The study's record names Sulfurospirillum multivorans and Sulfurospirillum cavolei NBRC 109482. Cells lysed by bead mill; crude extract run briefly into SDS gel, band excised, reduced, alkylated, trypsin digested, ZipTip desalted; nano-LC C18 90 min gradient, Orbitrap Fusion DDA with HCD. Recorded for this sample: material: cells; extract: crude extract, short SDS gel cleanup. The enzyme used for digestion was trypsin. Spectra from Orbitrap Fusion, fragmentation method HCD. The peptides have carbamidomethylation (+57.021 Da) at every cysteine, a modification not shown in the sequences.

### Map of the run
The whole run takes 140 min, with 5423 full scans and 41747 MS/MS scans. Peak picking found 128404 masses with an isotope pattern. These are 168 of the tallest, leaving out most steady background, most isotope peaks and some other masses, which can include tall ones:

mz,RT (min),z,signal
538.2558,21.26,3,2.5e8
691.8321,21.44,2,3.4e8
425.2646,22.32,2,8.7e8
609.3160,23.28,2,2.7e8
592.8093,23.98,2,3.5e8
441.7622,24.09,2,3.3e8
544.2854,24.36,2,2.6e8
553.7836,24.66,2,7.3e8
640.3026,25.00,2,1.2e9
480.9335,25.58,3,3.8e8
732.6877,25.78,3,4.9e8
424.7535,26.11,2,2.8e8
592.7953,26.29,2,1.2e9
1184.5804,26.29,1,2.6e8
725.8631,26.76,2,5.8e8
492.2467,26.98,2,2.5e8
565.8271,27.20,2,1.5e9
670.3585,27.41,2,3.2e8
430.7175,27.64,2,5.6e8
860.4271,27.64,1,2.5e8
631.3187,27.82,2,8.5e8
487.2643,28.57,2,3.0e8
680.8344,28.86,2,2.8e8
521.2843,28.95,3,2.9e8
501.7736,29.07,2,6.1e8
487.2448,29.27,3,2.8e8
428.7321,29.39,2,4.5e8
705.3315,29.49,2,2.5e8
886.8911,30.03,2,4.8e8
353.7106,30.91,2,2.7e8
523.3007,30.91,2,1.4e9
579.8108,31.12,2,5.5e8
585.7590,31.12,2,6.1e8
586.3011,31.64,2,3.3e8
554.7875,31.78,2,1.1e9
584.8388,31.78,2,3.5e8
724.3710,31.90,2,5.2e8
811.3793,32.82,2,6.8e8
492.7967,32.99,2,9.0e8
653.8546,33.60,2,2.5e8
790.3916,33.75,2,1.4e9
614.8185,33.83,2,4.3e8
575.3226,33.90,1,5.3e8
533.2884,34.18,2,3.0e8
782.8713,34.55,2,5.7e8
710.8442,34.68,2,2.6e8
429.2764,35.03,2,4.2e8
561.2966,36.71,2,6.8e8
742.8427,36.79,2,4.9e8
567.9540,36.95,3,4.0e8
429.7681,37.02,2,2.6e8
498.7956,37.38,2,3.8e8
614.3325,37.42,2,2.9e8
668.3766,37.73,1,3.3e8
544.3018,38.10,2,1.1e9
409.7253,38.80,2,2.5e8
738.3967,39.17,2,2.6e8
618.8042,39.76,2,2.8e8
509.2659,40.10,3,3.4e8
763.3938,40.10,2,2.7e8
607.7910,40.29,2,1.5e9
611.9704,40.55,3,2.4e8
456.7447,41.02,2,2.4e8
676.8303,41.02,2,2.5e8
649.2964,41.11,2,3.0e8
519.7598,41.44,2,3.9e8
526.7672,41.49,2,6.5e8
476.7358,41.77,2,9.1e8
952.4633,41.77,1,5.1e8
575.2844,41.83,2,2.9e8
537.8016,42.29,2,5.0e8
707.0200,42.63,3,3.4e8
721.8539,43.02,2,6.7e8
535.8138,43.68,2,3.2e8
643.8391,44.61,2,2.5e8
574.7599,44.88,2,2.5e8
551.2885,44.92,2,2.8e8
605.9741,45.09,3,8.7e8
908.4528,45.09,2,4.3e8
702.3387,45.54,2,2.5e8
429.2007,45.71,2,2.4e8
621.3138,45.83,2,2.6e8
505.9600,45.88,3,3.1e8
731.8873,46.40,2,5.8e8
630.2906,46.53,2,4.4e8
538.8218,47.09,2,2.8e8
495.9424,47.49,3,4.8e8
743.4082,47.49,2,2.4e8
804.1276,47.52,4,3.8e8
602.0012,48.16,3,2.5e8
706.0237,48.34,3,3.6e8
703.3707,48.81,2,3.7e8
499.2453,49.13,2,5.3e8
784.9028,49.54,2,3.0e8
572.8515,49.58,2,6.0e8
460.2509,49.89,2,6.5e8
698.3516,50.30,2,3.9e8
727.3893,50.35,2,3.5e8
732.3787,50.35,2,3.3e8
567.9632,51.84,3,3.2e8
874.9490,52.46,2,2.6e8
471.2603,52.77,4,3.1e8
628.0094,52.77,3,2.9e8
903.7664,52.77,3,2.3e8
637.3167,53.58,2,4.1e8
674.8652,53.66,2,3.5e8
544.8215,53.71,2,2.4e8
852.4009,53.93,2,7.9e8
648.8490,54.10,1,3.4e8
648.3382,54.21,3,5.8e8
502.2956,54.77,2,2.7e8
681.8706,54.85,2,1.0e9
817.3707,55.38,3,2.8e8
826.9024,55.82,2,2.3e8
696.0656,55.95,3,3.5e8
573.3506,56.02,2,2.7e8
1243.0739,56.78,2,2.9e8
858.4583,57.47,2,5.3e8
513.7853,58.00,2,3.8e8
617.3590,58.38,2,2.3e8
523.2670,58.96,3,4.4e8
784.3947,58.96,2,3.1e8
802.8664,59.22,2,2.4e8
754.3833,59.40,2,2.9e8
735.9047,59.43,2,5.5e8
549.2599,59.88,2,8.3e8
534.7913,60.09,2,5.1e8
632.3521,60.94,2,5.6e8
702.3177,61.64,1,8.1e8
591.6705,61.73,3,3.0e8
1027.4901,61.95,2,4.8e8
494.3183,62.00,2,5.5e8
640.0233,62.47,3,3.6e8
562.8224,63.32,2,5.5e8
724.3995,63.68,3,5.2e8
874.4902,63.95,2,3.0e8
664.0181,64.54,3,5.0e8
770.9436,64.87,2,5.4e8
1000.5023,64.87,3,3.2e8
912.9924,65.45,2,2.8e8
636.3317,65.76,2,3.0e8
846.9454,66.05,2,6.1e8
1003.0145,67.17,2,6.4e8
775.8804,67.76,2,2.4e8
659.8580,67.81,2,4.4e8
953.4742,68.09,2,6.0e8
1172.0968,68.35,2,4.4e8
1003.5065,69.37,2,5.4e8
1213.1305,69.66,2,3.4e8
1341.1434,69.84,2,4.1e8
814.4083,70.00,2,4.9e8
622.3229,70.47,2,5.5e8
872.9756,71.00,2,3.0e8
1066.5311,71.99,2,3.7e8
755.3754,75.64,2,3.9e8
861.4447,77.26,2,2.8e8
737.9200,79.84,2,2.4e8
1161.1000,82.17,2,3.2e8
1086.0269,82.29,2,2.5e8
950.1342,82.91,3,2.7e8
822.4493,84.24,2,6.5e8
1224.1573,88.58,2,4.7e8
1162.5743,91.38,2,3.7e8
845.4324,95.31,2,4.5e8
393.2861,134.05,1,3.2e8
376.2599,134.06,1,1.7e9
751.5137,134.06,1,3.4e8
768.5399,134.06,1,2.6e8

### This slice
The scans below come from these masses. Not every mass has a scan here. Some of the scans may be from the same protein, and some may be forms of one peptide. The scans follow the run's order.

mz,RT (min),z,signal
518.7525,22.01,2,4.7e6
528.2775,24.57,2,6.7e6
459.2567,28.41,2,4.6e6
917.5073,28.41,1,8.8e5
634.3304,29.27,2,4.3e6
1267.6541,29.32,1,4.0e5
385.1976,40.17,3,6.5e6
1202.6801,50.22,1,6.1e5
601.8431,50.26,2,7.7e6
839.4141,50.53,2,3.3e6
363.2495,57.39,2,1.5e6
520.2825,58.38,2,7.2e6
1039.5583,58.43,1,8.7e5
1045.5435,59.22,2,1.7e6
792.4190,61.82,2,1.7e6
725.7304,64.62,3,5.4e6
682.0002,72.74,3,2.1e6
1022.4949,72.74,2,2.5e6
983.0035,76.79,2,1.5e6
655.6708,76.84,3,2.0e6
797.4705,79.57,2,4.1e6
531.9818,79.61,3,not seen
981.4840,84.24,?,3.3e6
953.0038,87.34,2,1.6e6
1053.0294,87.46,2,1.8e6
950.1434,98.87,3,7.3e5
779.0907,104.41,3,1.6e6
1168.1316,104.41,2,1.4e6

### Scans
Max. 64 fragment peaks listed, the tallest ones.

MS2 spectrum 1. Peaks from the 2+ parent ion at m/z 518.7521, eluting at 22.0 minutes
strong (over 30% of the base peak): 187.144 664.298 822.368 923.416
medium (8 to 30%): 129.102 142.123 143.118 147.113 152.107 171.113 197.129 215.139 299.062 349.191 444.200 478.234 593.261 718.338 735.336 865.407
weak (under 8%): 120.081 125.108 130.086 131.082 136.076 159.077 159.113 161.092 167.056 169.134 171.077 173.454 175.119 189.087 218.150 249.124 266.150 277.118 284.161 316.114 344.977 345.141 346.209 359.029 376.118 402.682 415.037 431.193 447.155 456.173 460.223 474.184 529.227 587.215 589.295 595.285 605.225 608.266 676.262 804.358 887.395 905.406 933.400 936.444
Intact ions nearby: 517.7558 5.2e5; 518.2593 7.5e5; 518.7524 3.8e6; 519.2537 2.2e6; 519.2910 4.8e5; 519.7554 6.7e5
Top hit: LTSAADEMAK (99%)
From: Replicative DNA helicase (SMUL_2232, A0AA86E099)
Fragment assignments: y1 (147.113), y2 (218.150), y3 (349.191), y4 (478.234), y5 (593.261), y6 (664.298), y7 (735.336), y8 (822.368), y9 (923.416), b2 (215.139), y1-H2O (129.102), y1-NH3 (130.086), y4-H2O (460.223), y8-H2O (804.358), y8-H2O++ (402.682), y9-H2O (905.406), b2-H2O (197.129), b3-H2O (284.161), a2 (187.144), internal SA-CO (131.082), internal SA (159.077), internal TS-CO (161.092), internal TS-H2O (171.077), internal TS (189.087), internal ADE (316.114), internal SAAD (345.141), internal DEM (376.118), internal ADEM (447.155)

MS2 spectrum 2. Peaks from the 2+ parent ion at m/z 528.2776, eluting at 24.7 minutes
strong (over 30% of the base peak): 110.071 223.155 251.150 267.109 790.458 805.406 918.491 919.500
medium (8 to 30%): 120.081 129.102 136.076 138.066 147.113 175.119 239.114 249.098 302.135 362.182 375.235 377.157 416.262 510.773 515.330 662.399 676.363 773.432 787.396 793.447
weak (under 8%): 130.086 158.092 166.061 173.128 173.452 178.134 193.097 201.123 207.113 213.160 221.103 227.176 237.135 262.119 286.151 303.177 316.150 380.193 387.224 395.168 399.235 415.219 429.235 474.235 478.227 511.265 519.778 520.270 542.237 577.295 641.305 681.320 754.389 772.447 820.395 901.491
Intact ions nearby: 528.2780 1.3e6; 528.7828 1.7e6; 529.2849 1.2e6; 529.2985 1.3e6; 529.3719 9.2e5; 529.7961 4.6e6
Top hit: HIEVSDISR (80%) / HLEVSDISR (15%)
From: Replicative DNA helicase (SMUL_2232, A0AA86E099)
Fragment assignments (first sequence): y1 (175.119), y3 (375.235), y5 (577.295), y6 (676.363), y7 (805.406), y8 (918.491), b2 (251.150), b3 (380.193), b6 (681.320), y1-NH3 (158.092), y7-H2O (787.396), b3-H2O (362.182), a2 (223.155), internal VSD (302.135), internal EVS (316.150), internal VSDI (415.219), internal IEVS (429.235), H immonium (110.071)

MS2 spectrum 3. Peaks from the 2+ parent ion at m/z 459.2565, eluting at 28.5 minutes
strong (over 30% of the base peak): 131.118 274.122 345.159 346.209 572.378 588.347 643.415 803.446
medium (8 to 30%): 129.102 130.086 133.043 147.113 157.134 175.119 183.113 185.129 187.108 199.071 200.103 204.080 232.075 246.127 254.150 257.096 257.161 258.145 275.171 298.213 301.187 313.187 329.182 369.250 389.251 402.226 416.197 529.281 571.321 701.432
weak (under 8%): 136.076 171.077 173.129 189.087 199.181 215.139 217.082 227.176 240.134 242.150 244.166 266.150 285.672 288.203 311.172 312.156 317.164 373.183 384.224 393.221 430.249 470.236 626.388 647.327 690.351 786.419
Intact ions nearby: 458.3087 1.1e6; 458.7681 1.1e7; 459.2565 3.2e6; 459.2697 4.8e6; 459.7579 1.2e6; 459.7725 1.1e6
Top hit: ESLQATLR (90%)
From: Replicative DNA helicase (SMUL_2232, A0AA86E099)
Fragment assignments: y1 (175.119), y2 (288.203), y3 (389.251), y5 (588.347), y6 (701.432), b2 (217.082), y5-NH3 (571.321), y5-H2O++ (285.672), b2-H2O (199.071), b3-H2O (312.156), a2 (189.087)
Probable second peptide in the scan: ICAIIAQK (2+), giving y1 (147.113), b2 (274.122), y2 (275.171), b3 (345.159), y3 (346.209), y5 (572.378), y6 (643.415), y7 (803.446)

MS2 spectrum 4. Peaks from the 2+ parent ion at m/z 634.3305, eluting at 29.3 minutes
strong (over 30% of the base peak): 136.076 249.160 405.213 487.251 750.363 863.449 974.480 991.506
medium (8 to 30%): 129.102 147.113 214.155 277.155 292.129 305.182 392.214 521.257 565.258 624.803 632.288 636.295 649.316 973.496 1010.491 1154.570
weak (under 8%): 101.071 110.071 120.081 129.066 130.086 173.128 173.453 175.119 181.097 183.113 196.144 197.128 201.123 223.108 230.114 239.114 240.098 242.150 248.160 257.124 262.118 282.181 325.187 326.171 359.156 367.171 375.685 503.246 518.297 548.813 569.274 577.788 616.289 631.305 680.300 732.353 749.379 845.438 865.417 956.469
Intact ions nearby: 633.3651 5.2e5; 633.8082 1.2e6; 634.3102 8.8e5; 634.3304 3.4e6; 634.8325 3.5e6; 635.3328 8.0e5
Top hit: LYQITQESGTK (99%)
From: Replicative DNA helicase (SMUL_2232, A0AA86E099)
Fragment assignments: y1 (147.113), y2 (248.160), y3 (305.182), y4 (392.214), y5 (521.257), y6 (649.316), y7 (750.363), y7++ (375.685), y8 (863.449), y9 (991.506), y10 (1154.570), y10++ (577.788), b2 (277.155), b3 (405.213), b4 (518.297), y1-H2O (129.102), y1-NH3 (130.086), y5-H2O (503.246), y6-H2O (631.305), y6-NH3 (632.288), y7-H2O (732.353), y7-NH3++ (367.171), y8-H2O (845.438), y9-H2O (973.496), y9-NH3 (974.480), y9-H2O++ (487.251), y10-NH3++ (569.274), a2 (249.160), internal QI-CO (214.155), internal TQ (230.114), internal QI (242.150), internal YQ (292.129), internal TQE (359.156), Q immonium (101.071), Y immonium (136.076)
Probable second peptide in the scan: QQFNIASSSER (2+), giving y1 (175.119), b2 (257.124), y5 (565.258), y6 (636.295), y7 (749.379), y9 (1010.491)

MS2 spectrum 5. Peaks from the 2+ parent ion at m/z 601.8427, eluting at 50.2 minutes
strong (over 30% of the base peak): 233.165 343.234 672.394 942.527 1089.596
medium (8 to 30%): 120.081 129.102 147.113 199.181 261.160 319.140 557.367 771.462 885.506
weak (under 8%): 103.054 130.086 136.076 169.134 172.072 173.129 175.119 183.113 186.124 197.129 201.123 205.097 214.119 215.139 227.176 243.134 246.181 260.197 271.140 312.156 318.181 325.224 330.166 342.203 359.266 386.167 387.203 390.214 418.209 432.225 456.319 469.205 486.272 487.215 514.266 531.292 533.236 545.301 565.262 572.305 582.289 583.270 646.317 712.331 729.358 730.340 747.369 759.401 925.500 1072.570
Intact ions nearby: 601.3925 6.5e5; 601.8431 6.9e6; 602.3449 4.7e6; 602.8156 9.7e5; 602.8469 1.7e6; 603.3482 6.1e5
Top hit: IFGNVDTIPVK (99%)
From: Replicative DNA helicase (SMUL_2232, A0AA86E099)
Fragment assignments: y1 (147.113), y2 (246.181), y3 (343.234), y4 (456.319), y5 (557.367), y6 (672.394), y7 (771.462), y8 (885.506), y9 (942.527), y10 (1089.596), y10++ (545.301), b2 (261.160), b3 (318.181), b4 (432.225), b5 (531.292), b6 (646.317), b7 (747.369), y1-H2O (129.102), y1-NH3 (130.086), y3-H2O (325.224), y9-NH3 (925.500), y10-NH3 (1072.570), b5-NH3 (514.266), b7-H2O (729.358), b7-NH3 (730.340), a2 (233.165), internal PV-CO (169.134), internal GN (172.072), internal NV-CO (186.124), internal PV (197.129), internal FG (205.097), internal NV (214.119), internal TI (215.139), internal GNV (271.140), internal DTI-H2O (312.156), internal FGN (319.140), internal DTI (330.166), internal GNVD (386.167), internal FGNV (418.209), F immonium (120.081)

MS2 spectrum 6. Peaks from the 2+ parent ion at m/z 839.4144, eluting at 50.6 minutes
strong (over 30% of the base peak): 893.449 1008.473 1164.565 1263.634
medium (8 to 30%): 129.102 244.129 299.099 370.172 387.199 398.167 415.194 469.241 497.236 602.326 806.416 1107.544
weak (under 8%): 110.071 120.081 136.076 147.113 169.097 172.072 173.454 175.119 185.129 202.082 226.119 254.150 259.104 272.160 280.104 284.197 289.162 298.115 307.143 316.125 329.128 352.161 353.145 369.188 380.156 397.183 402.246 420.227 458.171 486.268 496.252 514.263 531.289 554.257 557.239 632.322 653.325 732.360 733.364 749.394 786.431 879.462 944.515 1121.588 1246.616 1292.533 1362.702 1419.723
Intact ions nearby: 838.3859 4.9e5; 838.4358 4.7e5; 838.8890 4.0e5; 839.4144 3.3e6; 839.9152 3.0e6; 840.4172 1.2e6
Top hit: GNSGVVGVDSGFAEINR (95%)
From: Replicative DNA helicase (SMUL_2232, A0AA86E099)
Fragment assignments: y1 (175.119), y2 (289.162), y3 (402.246), y4 (531.289), y5 (602.326), y6 (749.394), y7 (806.416), y8 (893.449), y9 (1008.473), y10 (1107.544), y11 (1164.565), y12 (1263.634), y12++ (632.322), y13 (1362.702), y14 (1419.723), b2 (172.072), b3 (259.104), b4 (316.125), b5 (415.194), b6 (514.263), y12-NH3 (1246.616), b4-H2O (298.115), b4-NH3 (299.099), b5-H2O (397.183), b5-NH3 (398.167), b6-H2O (496.252), b6-NH3 (497.236), b7-NH3 (554.257), b8-NH3 (653.325), a5 (387.199), a6 (486.268), internal NS (202.082), internal SGV-H2O (226.119), internal SGV (244.129), F immonium (120.081)

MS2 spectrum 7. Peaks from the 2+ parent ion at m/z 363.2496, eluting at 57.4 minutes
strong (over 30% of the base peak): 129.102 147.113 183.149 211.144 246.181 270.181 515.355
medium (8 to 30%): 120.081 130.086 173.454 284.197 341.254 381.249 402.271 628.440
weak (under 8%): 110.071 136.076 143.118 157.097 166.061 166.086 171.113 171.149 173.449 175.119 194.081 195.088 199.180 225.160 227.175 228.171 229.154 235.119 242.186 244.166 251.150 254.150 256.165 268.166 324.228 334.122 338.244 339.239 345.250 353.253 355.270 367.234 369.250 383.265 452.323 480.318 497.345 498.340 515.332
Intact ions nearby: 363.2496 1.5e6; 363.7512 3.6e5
Top hit: no peptide assigned

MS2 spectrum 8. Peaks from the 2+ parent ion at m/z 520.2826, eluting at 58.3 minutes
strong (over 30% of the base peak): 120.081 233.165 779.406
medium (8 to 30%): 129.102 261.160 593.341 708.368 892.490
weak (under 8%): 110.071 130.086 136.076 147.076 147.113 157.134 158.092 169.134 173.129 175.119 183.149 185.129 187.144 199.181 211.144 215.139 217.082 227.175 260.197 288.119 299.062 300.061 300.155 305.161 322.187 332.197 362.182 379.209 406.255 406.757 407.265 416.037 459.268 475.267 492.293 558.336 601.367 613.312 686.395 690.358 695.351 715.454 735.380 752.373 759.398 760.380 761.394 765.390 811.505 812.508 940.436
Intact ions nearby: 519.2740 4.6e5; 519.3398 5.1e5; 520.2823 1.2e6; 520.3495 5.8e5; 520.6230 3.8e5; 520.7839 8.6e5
Top hit: FLADTLGFR (99%)
From: Replicative DNA helicase (SMUL_2232, A0AA86E099)
Fragment assignments: y1 (175.119), y2 (322.187), y3 (379.209), y4 (492.293), y5 (593.341), y6 (708.368), y7 (779.406), y8 (892.490), b2 (261.160), b3 (332.197), y1-NH3 (158.092), y2-NH3 (305.161), y3-NH3 (362.182), y4-NH3 (475.267), y6-H2O (690.358), y7-H2O (761.394), a2 (233.165), internal LA-CO (157.134), internal LA (185.129), internal TL-CO (187.144), internal TL (215.139), internal DT (217.082), internal ADT (288.119), internal LAD (300.155), F immonium (120.081)

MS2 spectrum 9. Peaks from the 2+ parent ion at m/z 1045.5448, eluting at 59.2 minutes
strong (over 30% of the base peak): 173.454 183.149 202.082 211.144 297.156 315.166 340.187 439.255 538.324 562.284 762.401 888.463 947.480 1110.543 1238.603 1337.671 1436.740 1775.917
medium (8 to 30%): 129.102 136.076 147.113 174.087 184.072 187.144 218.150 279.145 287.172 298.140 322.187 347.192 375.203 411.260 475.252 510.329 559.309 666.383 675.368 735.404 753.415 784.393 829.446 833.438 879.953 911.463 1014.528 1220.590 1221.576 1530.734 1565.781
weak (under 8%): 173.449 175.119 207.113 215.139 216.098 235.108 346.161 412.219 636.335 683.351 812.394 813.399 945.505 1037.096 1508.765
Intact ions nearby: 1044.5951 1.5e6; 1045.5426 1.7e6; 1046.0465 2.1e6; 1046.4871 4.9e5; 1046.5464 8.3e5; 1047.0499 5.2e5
Top hit: NSIPIEVVQYNASISQEAK (99%)
From: Replicative DNA helicase (SMUL_2232, A0AA86E099)
Fragment assignments: y1 (147.113), y2 (218.150), y3 (347.192), y4 (475.252), y5 (562.284), y6 (675.368), y7 (762.401), y8 (833.438), y9 (947.480), y10 (1110.543), y11 (1238.603), y12 (1337.671), y13 (1436.740), y14 (1565.781), y16 (1775.917), y16++ (888.463), b2 (202.082), b3 (315.166), b4 (412.219), b7 (753.415), y1-H2O (129.102), y11-H2O (1220.590), y11-NH3 (1221.576), y16-NH3++ (879.953), b2-H2O (184.072), b3-H2O (297.156), b3-NH3 (298.140), b6-H2O (636.335), b7-H2O (735.404), a2 (174.087), a3 (287.172), internal IP-CO (183.149), internal IP (211.144), internal SQ (216.098), internal PIE (340.187), internal SIPI (411.260), internal PIEV (439.255), internal PIEVV (538.324), internal PIEVVQ (666.383), Y immonium (136.076)

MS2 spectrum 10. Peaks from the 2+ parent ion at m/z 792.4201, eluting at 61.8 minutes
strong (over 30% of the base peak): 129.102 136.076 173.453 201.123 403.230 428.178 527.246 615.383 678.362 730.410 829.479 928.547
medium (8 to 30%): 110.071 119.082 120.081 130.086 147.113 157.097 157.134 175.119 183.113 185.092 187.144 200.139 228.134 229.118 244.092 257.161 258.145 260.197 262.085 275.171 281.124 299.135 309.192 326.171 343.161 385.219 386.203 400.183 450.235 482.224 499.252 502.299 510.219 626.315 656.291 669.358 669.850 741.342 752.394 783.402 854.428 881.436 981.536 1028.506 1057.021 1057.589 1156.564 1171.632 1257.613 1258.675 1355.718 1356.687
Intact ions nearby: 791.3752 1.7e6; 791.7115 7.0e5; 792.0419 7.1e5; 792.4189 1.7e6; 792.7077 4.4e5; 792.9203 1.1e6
Top hit: DLPSNEVVDLVQQK (99%)
From: Replicative DNA helicase (SMUL_2232, A0AA86E099)
Fragment assignments: y1 (147.113), y2 (275.171), y3 (403.230), y4 (502.299), y5 (615.383), y6 (730.410), y7 (829.479), y8 (928.547), y9 (1057.589), y10 (1171.632), y11 (1258.675), y12 (1355.718), y12++ (678.362), b2 (229.118), b3 (326.171), b5 (527.246), b6 (656.291), b8 (854.428), y1-H2O (129.102), y1-NH3 (130.086), y2-H2O (257.161), y2-NH3 (258.145), y3-H2O (385.219), y3-NH3 (386.203), y12-H2O++ (669.358), y12-NH3++ (669.850), b5-NH3 (510.219), a2 (201.123), a5 (499.252), internal PS-CO (157.097), internal PS (185.092), internal VQ-CO (200.139), internal VQ (228.134), internal NE (244.092), internal PSN-H2O (281.124), internal PSN (299.135), internal NEV (343.161), internal PSNE (428.178), internal PSNEVV (626.315)

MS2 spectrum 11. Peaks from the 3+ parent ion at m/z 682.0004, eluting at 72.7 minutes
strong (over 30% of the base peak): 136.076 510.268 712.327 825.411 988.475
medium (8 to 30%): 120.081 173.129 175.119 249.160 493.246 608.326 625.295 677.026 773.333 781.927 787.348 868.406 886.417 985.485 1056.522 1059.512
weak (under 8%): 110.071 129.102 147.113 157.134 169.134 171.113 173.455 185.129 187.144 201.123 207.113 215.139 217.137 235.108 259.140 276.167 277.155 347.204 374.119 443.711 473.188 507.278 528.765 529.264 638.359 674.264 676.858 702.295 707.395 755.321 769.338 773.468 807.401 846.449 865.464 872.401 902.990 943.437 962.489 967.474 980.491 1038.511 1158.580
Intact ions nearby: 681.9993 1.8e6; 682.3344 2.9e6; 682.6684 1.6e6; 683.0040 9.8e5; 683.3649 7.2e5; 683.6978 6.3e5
Top hit: IATQDEEVVAYLSDYATR (99%)
From: Replicative DNA helicase (SMUL_2232, A0AA86E099)
Fragment assignments: y1 (175.119), y2 (276.167), y3 (347.204), y4 (510.268), y5 (625.295), y6 (712.327), y7 (825.411), y8 (988.475), y9 (1059.512), y10 (1158.580), b2 (185.129), b5 (529.264), b7 (787.348), b8 (886.417), b9 (985.485), b10 (1056.522), y2-NH3 (259.140), y4-NH3 (493.246), y7-H2O (807.401), b7-H2O (769.338), b8-H2O (868.406), b9-H2O (967.474), b10-H2O (1038.511), a2 (157.134), internal VA (171.113), internal LS-CO (173.129), internal LS (201.123), internal AY-CO (207.113), internal AY (235.108), internal YL-CO (249.160), internal YL (277.155), internal DEE (374.119), internal DEEV (473.188), Y immonium (136.076)

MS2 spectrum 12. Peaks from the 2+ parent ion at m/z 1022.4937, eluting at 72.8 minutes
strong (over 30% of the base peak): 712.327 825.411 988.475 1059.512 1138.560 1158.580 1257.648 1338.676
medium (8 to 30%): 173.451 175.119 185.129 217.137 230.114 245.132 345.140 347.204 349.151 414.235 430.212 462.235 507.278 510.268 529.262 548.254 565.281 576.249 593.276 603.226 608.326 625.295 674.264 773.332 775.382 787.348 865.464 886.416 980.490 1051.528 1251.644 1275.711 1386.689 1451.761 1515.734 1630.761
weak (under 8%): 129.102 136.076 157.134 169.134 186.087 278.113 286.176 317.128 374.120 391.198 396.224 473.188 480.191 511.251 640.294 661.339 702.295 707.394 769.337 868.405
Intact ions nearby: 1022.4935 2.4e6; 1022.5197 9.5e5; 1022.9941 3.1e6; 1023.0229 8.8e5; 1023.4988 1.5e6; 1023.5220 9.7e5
Same neutral mass as scan 11, in a different charge state and at about the same time. Recurring here: that scan's y3, y4, y5, y6, y7, y8, y9 and y10.
Top hit: IATQDEEVVAYLSDYATR (99%)
From: Replicative DNA helicase (SMUL_2232, A0AA86E099)
Fragment assignments: y1 (175.119), y3 (347.204), y4 (510.268), y5 (625.295), y6 (712.327), y7 (825.411), y8 (988.475), y9 (1059.512), y10 (1158.580), y11 (1257.648), y12 (1386.689), y13 (1515.734), y14 (1630.761), b2 (185.129), b3 (286.176), b4 (414.235), b5 (529.262), b7 (787.348), b8 (886.416), b4-H2O (396.224), b5-H2O (511.251), b6-H2O (640.294), b7-H2O (769.337), b8-H2O (868.405), a2 (157.134), internal TQ (230.114), internal TQD (345.140), internal DEE (374.120), internal DEEV (473.188), Y immonium (136.076)
Probable second peptide in the scan: LMANYISISADGTVTGTTTK (2+), giving b2 (245.132), b4 (430.212), y5 (507.278), b5 (593.276), y6 (608.326), y7 (707.394), y9 (865.464), y10 (980.490), y11 (1051.528), y12 (1138.560), y13 (1251.644), y14 (1338.676), y15 (1451.761)

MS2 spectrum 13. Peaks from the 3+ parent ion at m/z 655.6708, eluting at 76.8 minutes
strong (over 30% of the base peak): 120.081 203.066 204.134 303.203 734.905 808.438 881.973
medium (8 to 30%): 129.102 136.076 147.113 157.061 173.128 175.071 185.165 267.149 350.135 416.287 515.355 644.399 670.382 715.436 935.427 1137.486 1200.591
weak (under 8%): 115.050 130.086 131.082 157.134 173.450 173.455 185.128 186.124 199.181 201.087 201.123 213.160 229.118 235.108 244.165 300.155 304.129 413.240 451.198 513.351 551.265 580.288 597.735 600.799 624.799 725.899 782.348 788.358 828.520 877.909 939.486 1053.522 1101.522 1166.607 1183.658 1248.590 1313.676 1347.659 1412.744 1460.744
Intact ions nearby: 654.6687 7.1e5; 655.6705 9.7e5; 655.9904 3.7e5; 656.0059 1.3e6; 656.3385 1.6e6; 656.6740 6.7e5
Top hit: SDFFERPEELAEVIVGK (99%)
From: Replicative DNA helicase (SMUL_2232, A0AA86E099)
Fragment assignments: y1 (147.113), y2 (204.134), y3 (303.203), y4 (416.287), y5 (515.355), y6 (644.399), y7 (715.436), y8 (828.520), y11 (1183.658), y12++ (670.382), y13++ (734.905), y14++ (808.438), y15++ (881.973), y16++ (939.486), b2 (203.066), b3 (350.135), b6 (782.348), b9 (1137.486), y1-H2O (129.102), y1-NH3 (130.086), y2-H2O (186.124), y13-H2O++ (725.899), a2 (175.071), internal LA-CO (157.134), internal LA (185.128), internal VI-CO (185.165), internal AE (201.087), internal EV-CO (201.123), internal VI (213.160), internal EV (229.118), internal AEV (300.155), internal LAEV (413.240), internal FFER (580.288), F immonium (120.081)

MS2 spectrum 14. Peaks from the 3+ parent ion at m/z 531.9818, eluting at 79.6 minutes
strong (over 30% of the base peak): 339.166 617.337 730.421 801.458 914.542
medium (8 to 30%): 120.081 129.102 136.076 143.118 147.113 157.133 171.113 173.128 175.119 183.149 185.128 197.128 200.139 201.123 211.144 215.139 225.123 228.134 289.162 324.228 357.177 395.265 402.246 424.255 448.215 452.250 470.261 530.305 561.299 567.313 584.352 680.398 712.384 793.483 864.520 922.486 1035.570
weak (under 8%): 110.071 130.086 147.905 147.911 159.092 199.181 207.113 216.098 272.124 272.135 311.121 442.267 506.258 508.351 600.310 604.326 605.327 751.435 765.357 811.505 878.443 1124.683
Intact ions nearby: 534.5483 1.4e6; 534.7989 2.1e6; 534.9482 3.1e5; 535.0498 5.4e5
Top hit: ELNIPIIALSQLNR (99%)
From: Replicative DNA helicase (SMUL_2232, A0AA86E099)
Fragment assignments: y1 (175.119), y2 (289.162), y3 (402.246), y4 (530.305), y5 (617.337), y6 (730.421), y7 (801.458), y8 (914.542), y10 (1124.683), b3 (357.177), b4 (470.261), b5 (567.313), b6 (680.398), b7 (793.483), b8 (864.520), y2-NH3 (272.135), y5-NH3 (600.310), b2-H2O (225.123), b3-H2O (339.166), b4-H2O (452.250), a2 (215.139), a4 (442.267), internal IA-CO (157.133), internal LS-CO (173.128), internal IP-CO (183.149), internal IA (185.128), internal LN-CO (200.139), internal LS (201.123), internal IP (211.144), internal SQ (216.098), internal LN (228.134), internal IPI (324.228), internal PIIA (395.265), internal PIIAL (508.351)

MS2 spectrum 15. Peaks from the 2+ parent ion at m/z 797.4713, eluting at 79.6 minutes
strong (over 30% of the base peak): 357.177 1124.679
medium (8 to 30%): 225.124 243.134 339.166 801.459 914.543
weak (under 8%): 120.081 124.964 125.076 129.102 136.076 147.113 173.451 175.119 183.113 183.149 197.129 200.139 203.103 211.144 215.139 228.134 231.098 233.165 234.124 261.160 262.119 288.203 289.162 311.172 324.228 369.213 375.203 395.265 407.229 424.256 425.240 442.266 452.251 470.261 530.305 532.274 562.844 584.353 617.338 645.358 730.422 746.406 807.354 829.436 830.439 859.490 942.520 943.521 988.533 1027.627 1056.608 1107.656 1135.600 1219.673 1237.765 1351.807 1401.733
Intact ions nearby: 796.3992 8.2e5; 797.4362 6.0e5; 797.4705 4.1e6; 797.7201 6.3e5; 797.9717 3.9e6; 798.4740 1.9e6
Same neutral mass as scan 14, at another charge and at about the same time. Shared peaks include that scan's y1, y2, y4, y5, y6, y7, y8 and y10.
Top hit: ELNIPIIALSQLNR (99%)
From: Replicative DNA helicase (SMUL_2232, A0AA86E099)
Fragment assignments: y1 (175.119), y2 (289.162), y4 (530.305), y5 (617.338), y6 (730.422), y7 (801.459), y8 (914.543), y9 (1027.627), y10 (1124.679), y10++ (562.844), y11 (1237.765), y12 (1351.807), b2 (243.134), b3 (357.177), b4 (470.261), y10-NH3 (1107.656), b2-H2O (225.124), b3-H2O (339.166), b4-H2O (452.251), a2 (215.139), a4 (442.266), internal IP-CO (183.149), internal LN-CO (200.139), internal IP (211.144), internal LN (228.134), internal IPI (324.228), internal PIIA (395.265)

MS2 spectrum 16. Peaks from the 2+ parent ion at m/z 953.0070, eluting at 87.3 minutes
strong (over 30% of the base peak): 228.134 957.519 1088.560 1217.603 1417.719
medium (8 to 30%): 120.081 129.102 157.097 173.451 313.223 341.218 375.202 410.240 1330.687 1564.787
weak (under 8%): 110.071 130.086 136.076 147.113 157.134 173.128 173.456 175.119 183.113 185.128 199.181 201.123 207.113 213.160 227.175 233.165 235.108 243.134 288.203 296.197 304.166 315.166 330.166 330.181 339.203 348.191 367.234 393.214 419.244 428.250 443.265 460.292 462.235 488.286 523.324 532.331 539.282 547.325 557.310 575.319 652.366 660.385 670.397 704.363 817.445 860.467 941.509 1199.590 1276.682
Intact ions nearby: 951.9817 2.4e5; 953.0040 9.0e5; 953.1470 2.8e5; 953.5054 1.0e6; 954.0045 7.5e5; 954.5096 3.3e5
Top hit: GVAIFSLEMPAEQLMLR (99%)
From: Replicative DNA helicase (SMUL_2232, A0AA86E099)
Fragment assignments: y1 (175.119), y2 (288.203), y3 (419.244), y4 (532.331), y5 (660.385), y7 (860.467), y8 (957.519), y9 (1088.560), y10 (1217.603), y11 (1330.687), y12 (1417.719), y13 (1564.787), b2 (157.097), b3 (228.134), b4 (341.218), b5 (488.286), b6 (575.319), b8 (817.445), y10-H2O (1199.590), b6-H2O (557.310), b7-H2O (670.397), a2 (129.102), a4 (313.223), a5 (460.292), a6 (547.325), internal AI-CO (157.134), internal SL-CO (173.128), internal SL-H2O (183.113), internal AI (185.128), internal SL (201.123), internal FS-CO (207.113), internal FS (235.108), internal LE (243.134), internal SLE (330.166), internal IFS-H2O (330.181), internal IFS (348.191), internal PAEQL (539.282), F immonium (120.081)

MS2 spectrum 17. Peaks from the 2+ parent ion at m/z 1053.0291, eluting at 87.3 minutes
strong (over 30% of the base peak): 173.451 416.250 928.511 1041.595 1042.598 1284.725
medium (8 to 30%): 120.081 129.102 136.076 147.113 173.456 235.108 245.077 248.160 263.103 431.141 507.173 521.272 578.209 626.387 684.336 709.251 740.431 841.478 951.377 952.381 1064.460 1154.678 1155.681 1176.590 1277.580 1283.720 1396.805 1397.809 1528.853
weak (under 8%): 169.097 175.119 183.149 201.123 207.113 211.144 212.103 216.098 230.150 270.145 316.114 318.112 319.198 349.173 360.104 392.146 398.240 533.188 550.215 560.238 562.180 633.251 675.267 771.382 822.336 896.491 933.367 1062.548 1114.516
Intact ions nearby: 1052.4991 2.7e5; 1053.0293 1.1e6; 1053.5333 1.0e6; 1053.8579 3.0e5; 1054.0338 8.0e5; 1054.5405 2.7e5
Top hit: FDEDAMLEILSTNPLPATK (99%)
From: Replicative DNA helicase (SMUL_2232, A0AA86E099)
Fragment assignments: y1 (147.113), y2 (248.160), y3 (319.198), y4 (416.250), y6 (626.387), y7 (740.431), y8 (841.478), y9 (928.511), y10 (1041.595), y11 (1154.678), y12 (1283.720), y13 (1396.805), b2 (263.103), b3 (392.146), b4 (507.173), b5 (578.209), b6 (709.251), b7 (822.336), b8 (951.377), b9 (1064.460), y1-H2O (129.102), y2-H2O (230.150), y4-H2O (398.240), b8-H2O (933.367), a2 (235.108), a5 (550.215), internal PA (169.097), internal PL-CO (183.149), internal LS (201.123), internal PL (211.144), internal NP (212.103), internal TN (216.098), internal DE (245.077), internal PAT (270.145), internal EDA (316.114), internal DAM (318.112), internal DED (360.104), internal DEDA (431.141), F immonium (120.081), b8 M+1 (952.381), y10 M+1 (1042.598), y12 M+1 (1284.725)

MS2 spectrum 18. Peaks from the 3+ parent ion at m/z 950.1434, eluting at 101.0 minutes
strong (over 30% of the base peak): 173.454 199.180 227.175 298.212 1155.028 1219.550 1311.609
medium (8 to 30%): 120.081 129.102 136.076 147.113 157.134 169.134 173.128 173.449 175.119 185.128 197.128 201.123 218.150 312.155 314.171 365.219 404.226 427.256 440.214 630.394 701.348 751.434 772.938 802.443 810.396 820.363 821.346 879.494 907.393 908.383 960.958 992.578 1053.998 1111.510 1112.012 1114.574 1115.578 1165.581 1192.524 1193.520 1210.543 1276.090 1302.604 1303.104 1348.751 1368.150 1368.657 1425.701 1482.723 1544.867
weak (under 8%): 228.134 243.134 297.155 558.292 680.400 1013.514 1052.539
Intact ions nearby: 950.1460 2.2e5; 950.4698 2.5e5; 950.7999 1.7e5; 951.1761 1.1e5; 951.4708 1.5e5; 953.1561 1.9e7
Top hit: LGLGVSQSKEDGKCPM[Oxidation]YGIVNVDHTK (45%) / LLGGVSQSKEDGKCPM[Oxidation]YGIVNVDHTK (5%) / something else (50%)
From: Replicative DNA helicase (SMUL_2232, A0AA86E099), if the peptide is right
Fragment assignments (first sequence): y1 (147.113), y18++ (1053.998), y25++ (1368.150), b11 (1114.574), y1-H2O (129.102), Y immonium (136.076), b11 M+1 (1115.578), y25++ M+1 (1368.657)

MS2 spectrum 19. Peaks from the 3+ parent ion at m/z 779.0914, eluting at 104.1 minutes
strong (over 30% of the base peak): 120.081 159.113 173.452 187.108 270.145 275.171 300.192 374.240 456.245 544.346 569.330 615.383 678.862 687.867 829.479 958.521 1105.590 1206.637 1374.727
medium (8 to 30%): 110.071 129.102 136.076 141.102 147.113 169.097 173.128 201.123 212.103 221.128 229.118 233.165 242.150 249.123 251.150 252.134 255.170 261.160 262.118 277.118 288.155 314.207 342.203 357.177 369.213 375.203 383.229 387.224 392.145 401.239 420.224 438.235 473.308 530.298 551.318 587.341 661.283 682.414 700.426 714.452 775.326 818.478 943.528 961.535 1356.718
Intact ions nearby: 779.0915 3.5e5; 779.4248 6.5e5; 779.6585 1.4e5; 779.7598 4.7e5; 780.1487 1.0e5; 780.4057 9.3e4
Top hit: SVLSSILFNPATFEDVAAVVGAK (99%)
From: Replicative DNA helicase (SMUL_2232, A0AA86E099)
Fragment assignments: y1 (147.113), y3 (275.171), y4 (374.240), y5 (473.308), y6 (544.346), y7 (615.383), y8 (714.452), y9 (829.479), y10 (958.521), y11 (1105.590), y12 (1206.637), y14 (1374.727), y14++ (687.867), b2 (187.108), b3 (300.192), b4 (387.224), b6 (587.341), b7 (700.426), b9 (961.535), y1-H2O (129.102), y2-NH3 (201.123), y14-H2O (1356.718), y14-H2O++ (678.862), b2-H2O (169.097), b4-H2O (369.213), b5-H2O (456.245), b6-H2O (569.330), b7-H2O (682.414), b9-H2O (943.528), a2 (159.113), internal NP (212.103), internal TF-CO (221.128), internal LF-CO (233.165), internal VAA (242.150), internal TF (249.123), internal PAT-H2O (252.134), internal LF (261.160), internal FN (262.118), internal PAT (270.145), internal FE (277.118), internal LSS (288.155), internal SIL (314.207), internal DVAA (357.177), internal LFN (375.203), internal FED (392.145), internal LSSI (401.239), internal PATFED (661.283), F immonium (120.081)

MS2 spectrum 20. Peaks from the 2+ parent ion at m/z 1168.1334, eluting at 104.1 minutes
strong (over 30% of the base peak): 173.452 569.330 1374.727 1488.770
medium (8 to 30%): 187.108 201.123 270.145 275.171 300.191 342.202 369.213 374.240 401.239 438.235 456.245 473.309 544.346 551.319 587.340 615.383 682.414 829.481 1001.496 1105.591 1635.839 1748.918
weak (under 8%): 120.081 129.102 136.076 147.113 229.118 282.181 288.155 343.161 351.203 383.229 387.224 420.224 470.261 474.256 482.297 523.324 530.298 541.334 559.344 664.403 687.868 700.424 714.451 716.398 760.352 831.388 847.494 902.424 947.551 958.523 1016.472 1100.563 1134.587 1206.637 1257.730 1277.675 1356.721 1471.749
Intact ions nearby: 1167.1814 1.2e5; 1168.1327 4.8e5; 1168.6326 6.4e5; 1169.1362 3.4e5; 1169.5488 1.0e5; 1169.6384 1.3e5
Same neutral mass as scan 19, at another charge and at about the same time. The peaks in common include scan 19's y7, y8, y9, y10, y11, y12, y14 and y14++.
Top hit: SVLSSILFNPATFEDVAAVVGAK (99%)
From: Replicative DNA helicase (SMUL_2232, A0AA86E099)
Fragment assignments: y1 (147.113), y3 (275.171), y4 (374.240), y5 (473.309), y6 (544.346), y7 (615.383), y8 (714.451), y9 (829.481), y10 (958.523), y11 (1105.591), y12 (1206.637), y13 (1277.675), y14 (1374.727), y14++ (687.868), y15 (1488.770), y16 (1635.839), y17 (1748.918), b2 (187.108), b3 (300.191), b4 (387.224), b5 (474.256), b6 (587.340), b7 (700.424), b8 (847.494), y1-H2O (129.102), y2-NH3 (201.123), y14-H2O (1356.721), y15-NH3 (1471.749), b3-H2O (282.181), b4-H2O (369.213), b5-H2O (456.245), b6-H2O (569.330), b7-H2O (682.414), a6 (559.344), internal PAT (270.145), internal LSS (288.155), internal LSSI (401.239), F immonium (120.081)

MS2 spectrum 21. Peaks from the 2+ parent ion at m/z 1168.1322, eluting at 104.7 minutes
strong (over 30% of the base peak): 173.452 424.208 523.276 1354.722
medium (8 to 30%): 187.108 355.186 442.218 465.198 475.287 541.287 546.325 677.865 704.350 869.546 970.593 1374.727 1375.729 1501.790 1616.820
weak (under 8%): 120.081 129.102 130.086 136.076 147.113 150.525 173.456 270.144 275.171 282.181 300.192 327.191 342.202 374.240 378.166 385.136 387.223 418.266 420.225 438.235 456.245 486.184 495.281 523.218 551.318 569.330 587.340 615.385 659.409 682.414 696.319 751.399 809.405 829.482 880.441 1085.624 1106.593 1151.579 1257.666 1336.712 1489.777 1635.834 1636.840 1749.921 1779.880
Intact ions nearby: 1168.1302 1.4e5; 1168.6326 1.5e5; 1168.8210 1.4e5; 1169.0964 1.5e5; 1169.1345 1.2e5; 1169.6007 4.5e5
The same precursor as scan 20. The peaks in common include scan 20's b6, y1, y3, y4, y7, y9, y14 and y16.
Top hit: SVLSSILFNPATFEDVAAVVGAK (90%)
From: Replicative DNA helicase (SMUL_2232, A0AA86E099)
Fragment assignments: y1 (147.113), y3 (275.171), y4 (374.240), y7 (615.385), y9 (829.482), y14 (1374.727), y16 (1635.834), b2 (187.108), b3 (300.192), b4 (387.223), b6 (587.340), y1-H2O (129.102), y1-NH3 (130.086), b3-H2O (282.181), b5-H2O (456.245), b6-H2O (569.330), b7-H2O (682.414), F immonium (120.081), y14 M+1 (1375.729), y16 M+1 (1636.840)

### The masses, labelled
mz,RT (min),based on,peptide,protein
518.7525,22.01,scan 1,LTSAADEMAK,Replicative DNA helicase (A0AA86E099)
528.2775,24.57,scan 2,HIEVSDISR (I or L uncertain),Replicative DNA helicase (A0AA86E099)
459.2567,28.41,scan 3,ESLQATLR,Replicative DNA helicase (A0AA86E099)
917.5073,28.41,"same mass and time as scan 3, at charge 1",ESLQATLR,Replicative DNA helicase (A0AA86E099)
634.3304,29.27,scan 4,LYQITQESGTK,Replicative DNA helicase (A0AA86E099)
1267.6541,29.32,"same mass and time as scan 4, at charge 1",LYQITQESGTK,Replicative DNA helicase (A0AA86E099)
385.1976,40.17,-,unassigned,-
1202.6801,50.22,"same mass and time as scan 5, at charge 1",IFGNVDTIPVK,Replicative DNA helicase (A0AA86E099)
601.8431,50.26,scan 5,IFGNVDTIPVK,Replicative DNA helicase (A0AA86E099)
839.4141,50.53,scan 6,GNSGVVGVDSGFAEINR,Replicative DNA helicase (A0AA86E099)
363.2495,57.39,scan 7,unassigned,-
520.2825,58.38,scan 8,FLADTLGFR,Replicative DNA helicase (A0AA86E099)
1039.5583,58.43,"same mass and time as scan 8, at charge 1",FLADTLGFR,Replicative DNA helicase (A0AA86E099)
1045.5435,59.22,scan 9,NSIPIEVVQYNASISQEAK,Replicative DNA helicase (A0AA86E099)
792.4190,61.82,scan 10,DLPSNEVVDLVQQK,Replicative DNA helicase (A0AA86E099)
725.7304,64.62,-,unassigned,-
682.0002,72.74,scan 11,IATQDEEVVAYLSDYATR,Replicative DNA helicase (A0AA86E099)
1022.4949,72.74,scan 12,IATQDEEVVAYLSDYATR,Replicative DNA helicase (A0AA86E099)
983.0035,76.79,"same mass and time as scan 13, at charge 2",SDFFERPEELAEVIVGK,Replicative DNA helicase (A0AA86E099)
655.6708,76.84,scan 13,SDFFERPEELAEVIVGK,Replicative DNA helicase (A0AA86E099)
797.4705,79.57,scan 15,ELNIPIIALSQLNR,Replicative DNA helicase (A0AA86E099)
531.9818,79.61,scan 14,ELNIPIIALSQLNR,Replicative DNA helicase (A0AA86E099)
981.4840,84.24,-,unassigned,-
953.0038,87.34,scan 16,GVAIFSLEMPAEQLMLR,Replicative DNA helicase (A0AA86E099)
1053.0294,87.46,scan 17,FDEDAMLEILSTNPLPATK,Replicative DNA helicase (A0AA86E099)
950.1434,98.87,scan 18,LGLGVSQSKEDGKCPM[Oxidation]YGIVNVDHTK (only a guess),"Replicative DNA helicase (A0AA86E099), if the peptide is right"
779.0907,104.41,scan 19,SVLSSILFNPATFEDVAAVVGAK,Replicative DNA helicase (A0AA86E099)
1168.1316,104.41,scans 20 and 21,SVLSSILFNPATFEDVAAVVGAK,Replicative DNA helicase (A0AA86E099)

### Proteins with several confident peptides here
- Scans 1, 2, 3, 4, 5, 6, 8, 9, 10, 11, 12, 13, 14, 15, 16, 17, 19, 20 and 21: 15 peptides of Replicative DNA helicase (SMUL_2232, A0AA86E099). These scans cover residues 12-34, 73-91, 121-145, 168-184, 341-358, 386-393, 451-459, 483-493, 561-577, 603-612, 662-670, 678-691, 749-765 and 791-809 of its 815 residues. Scan 18 may belong here too.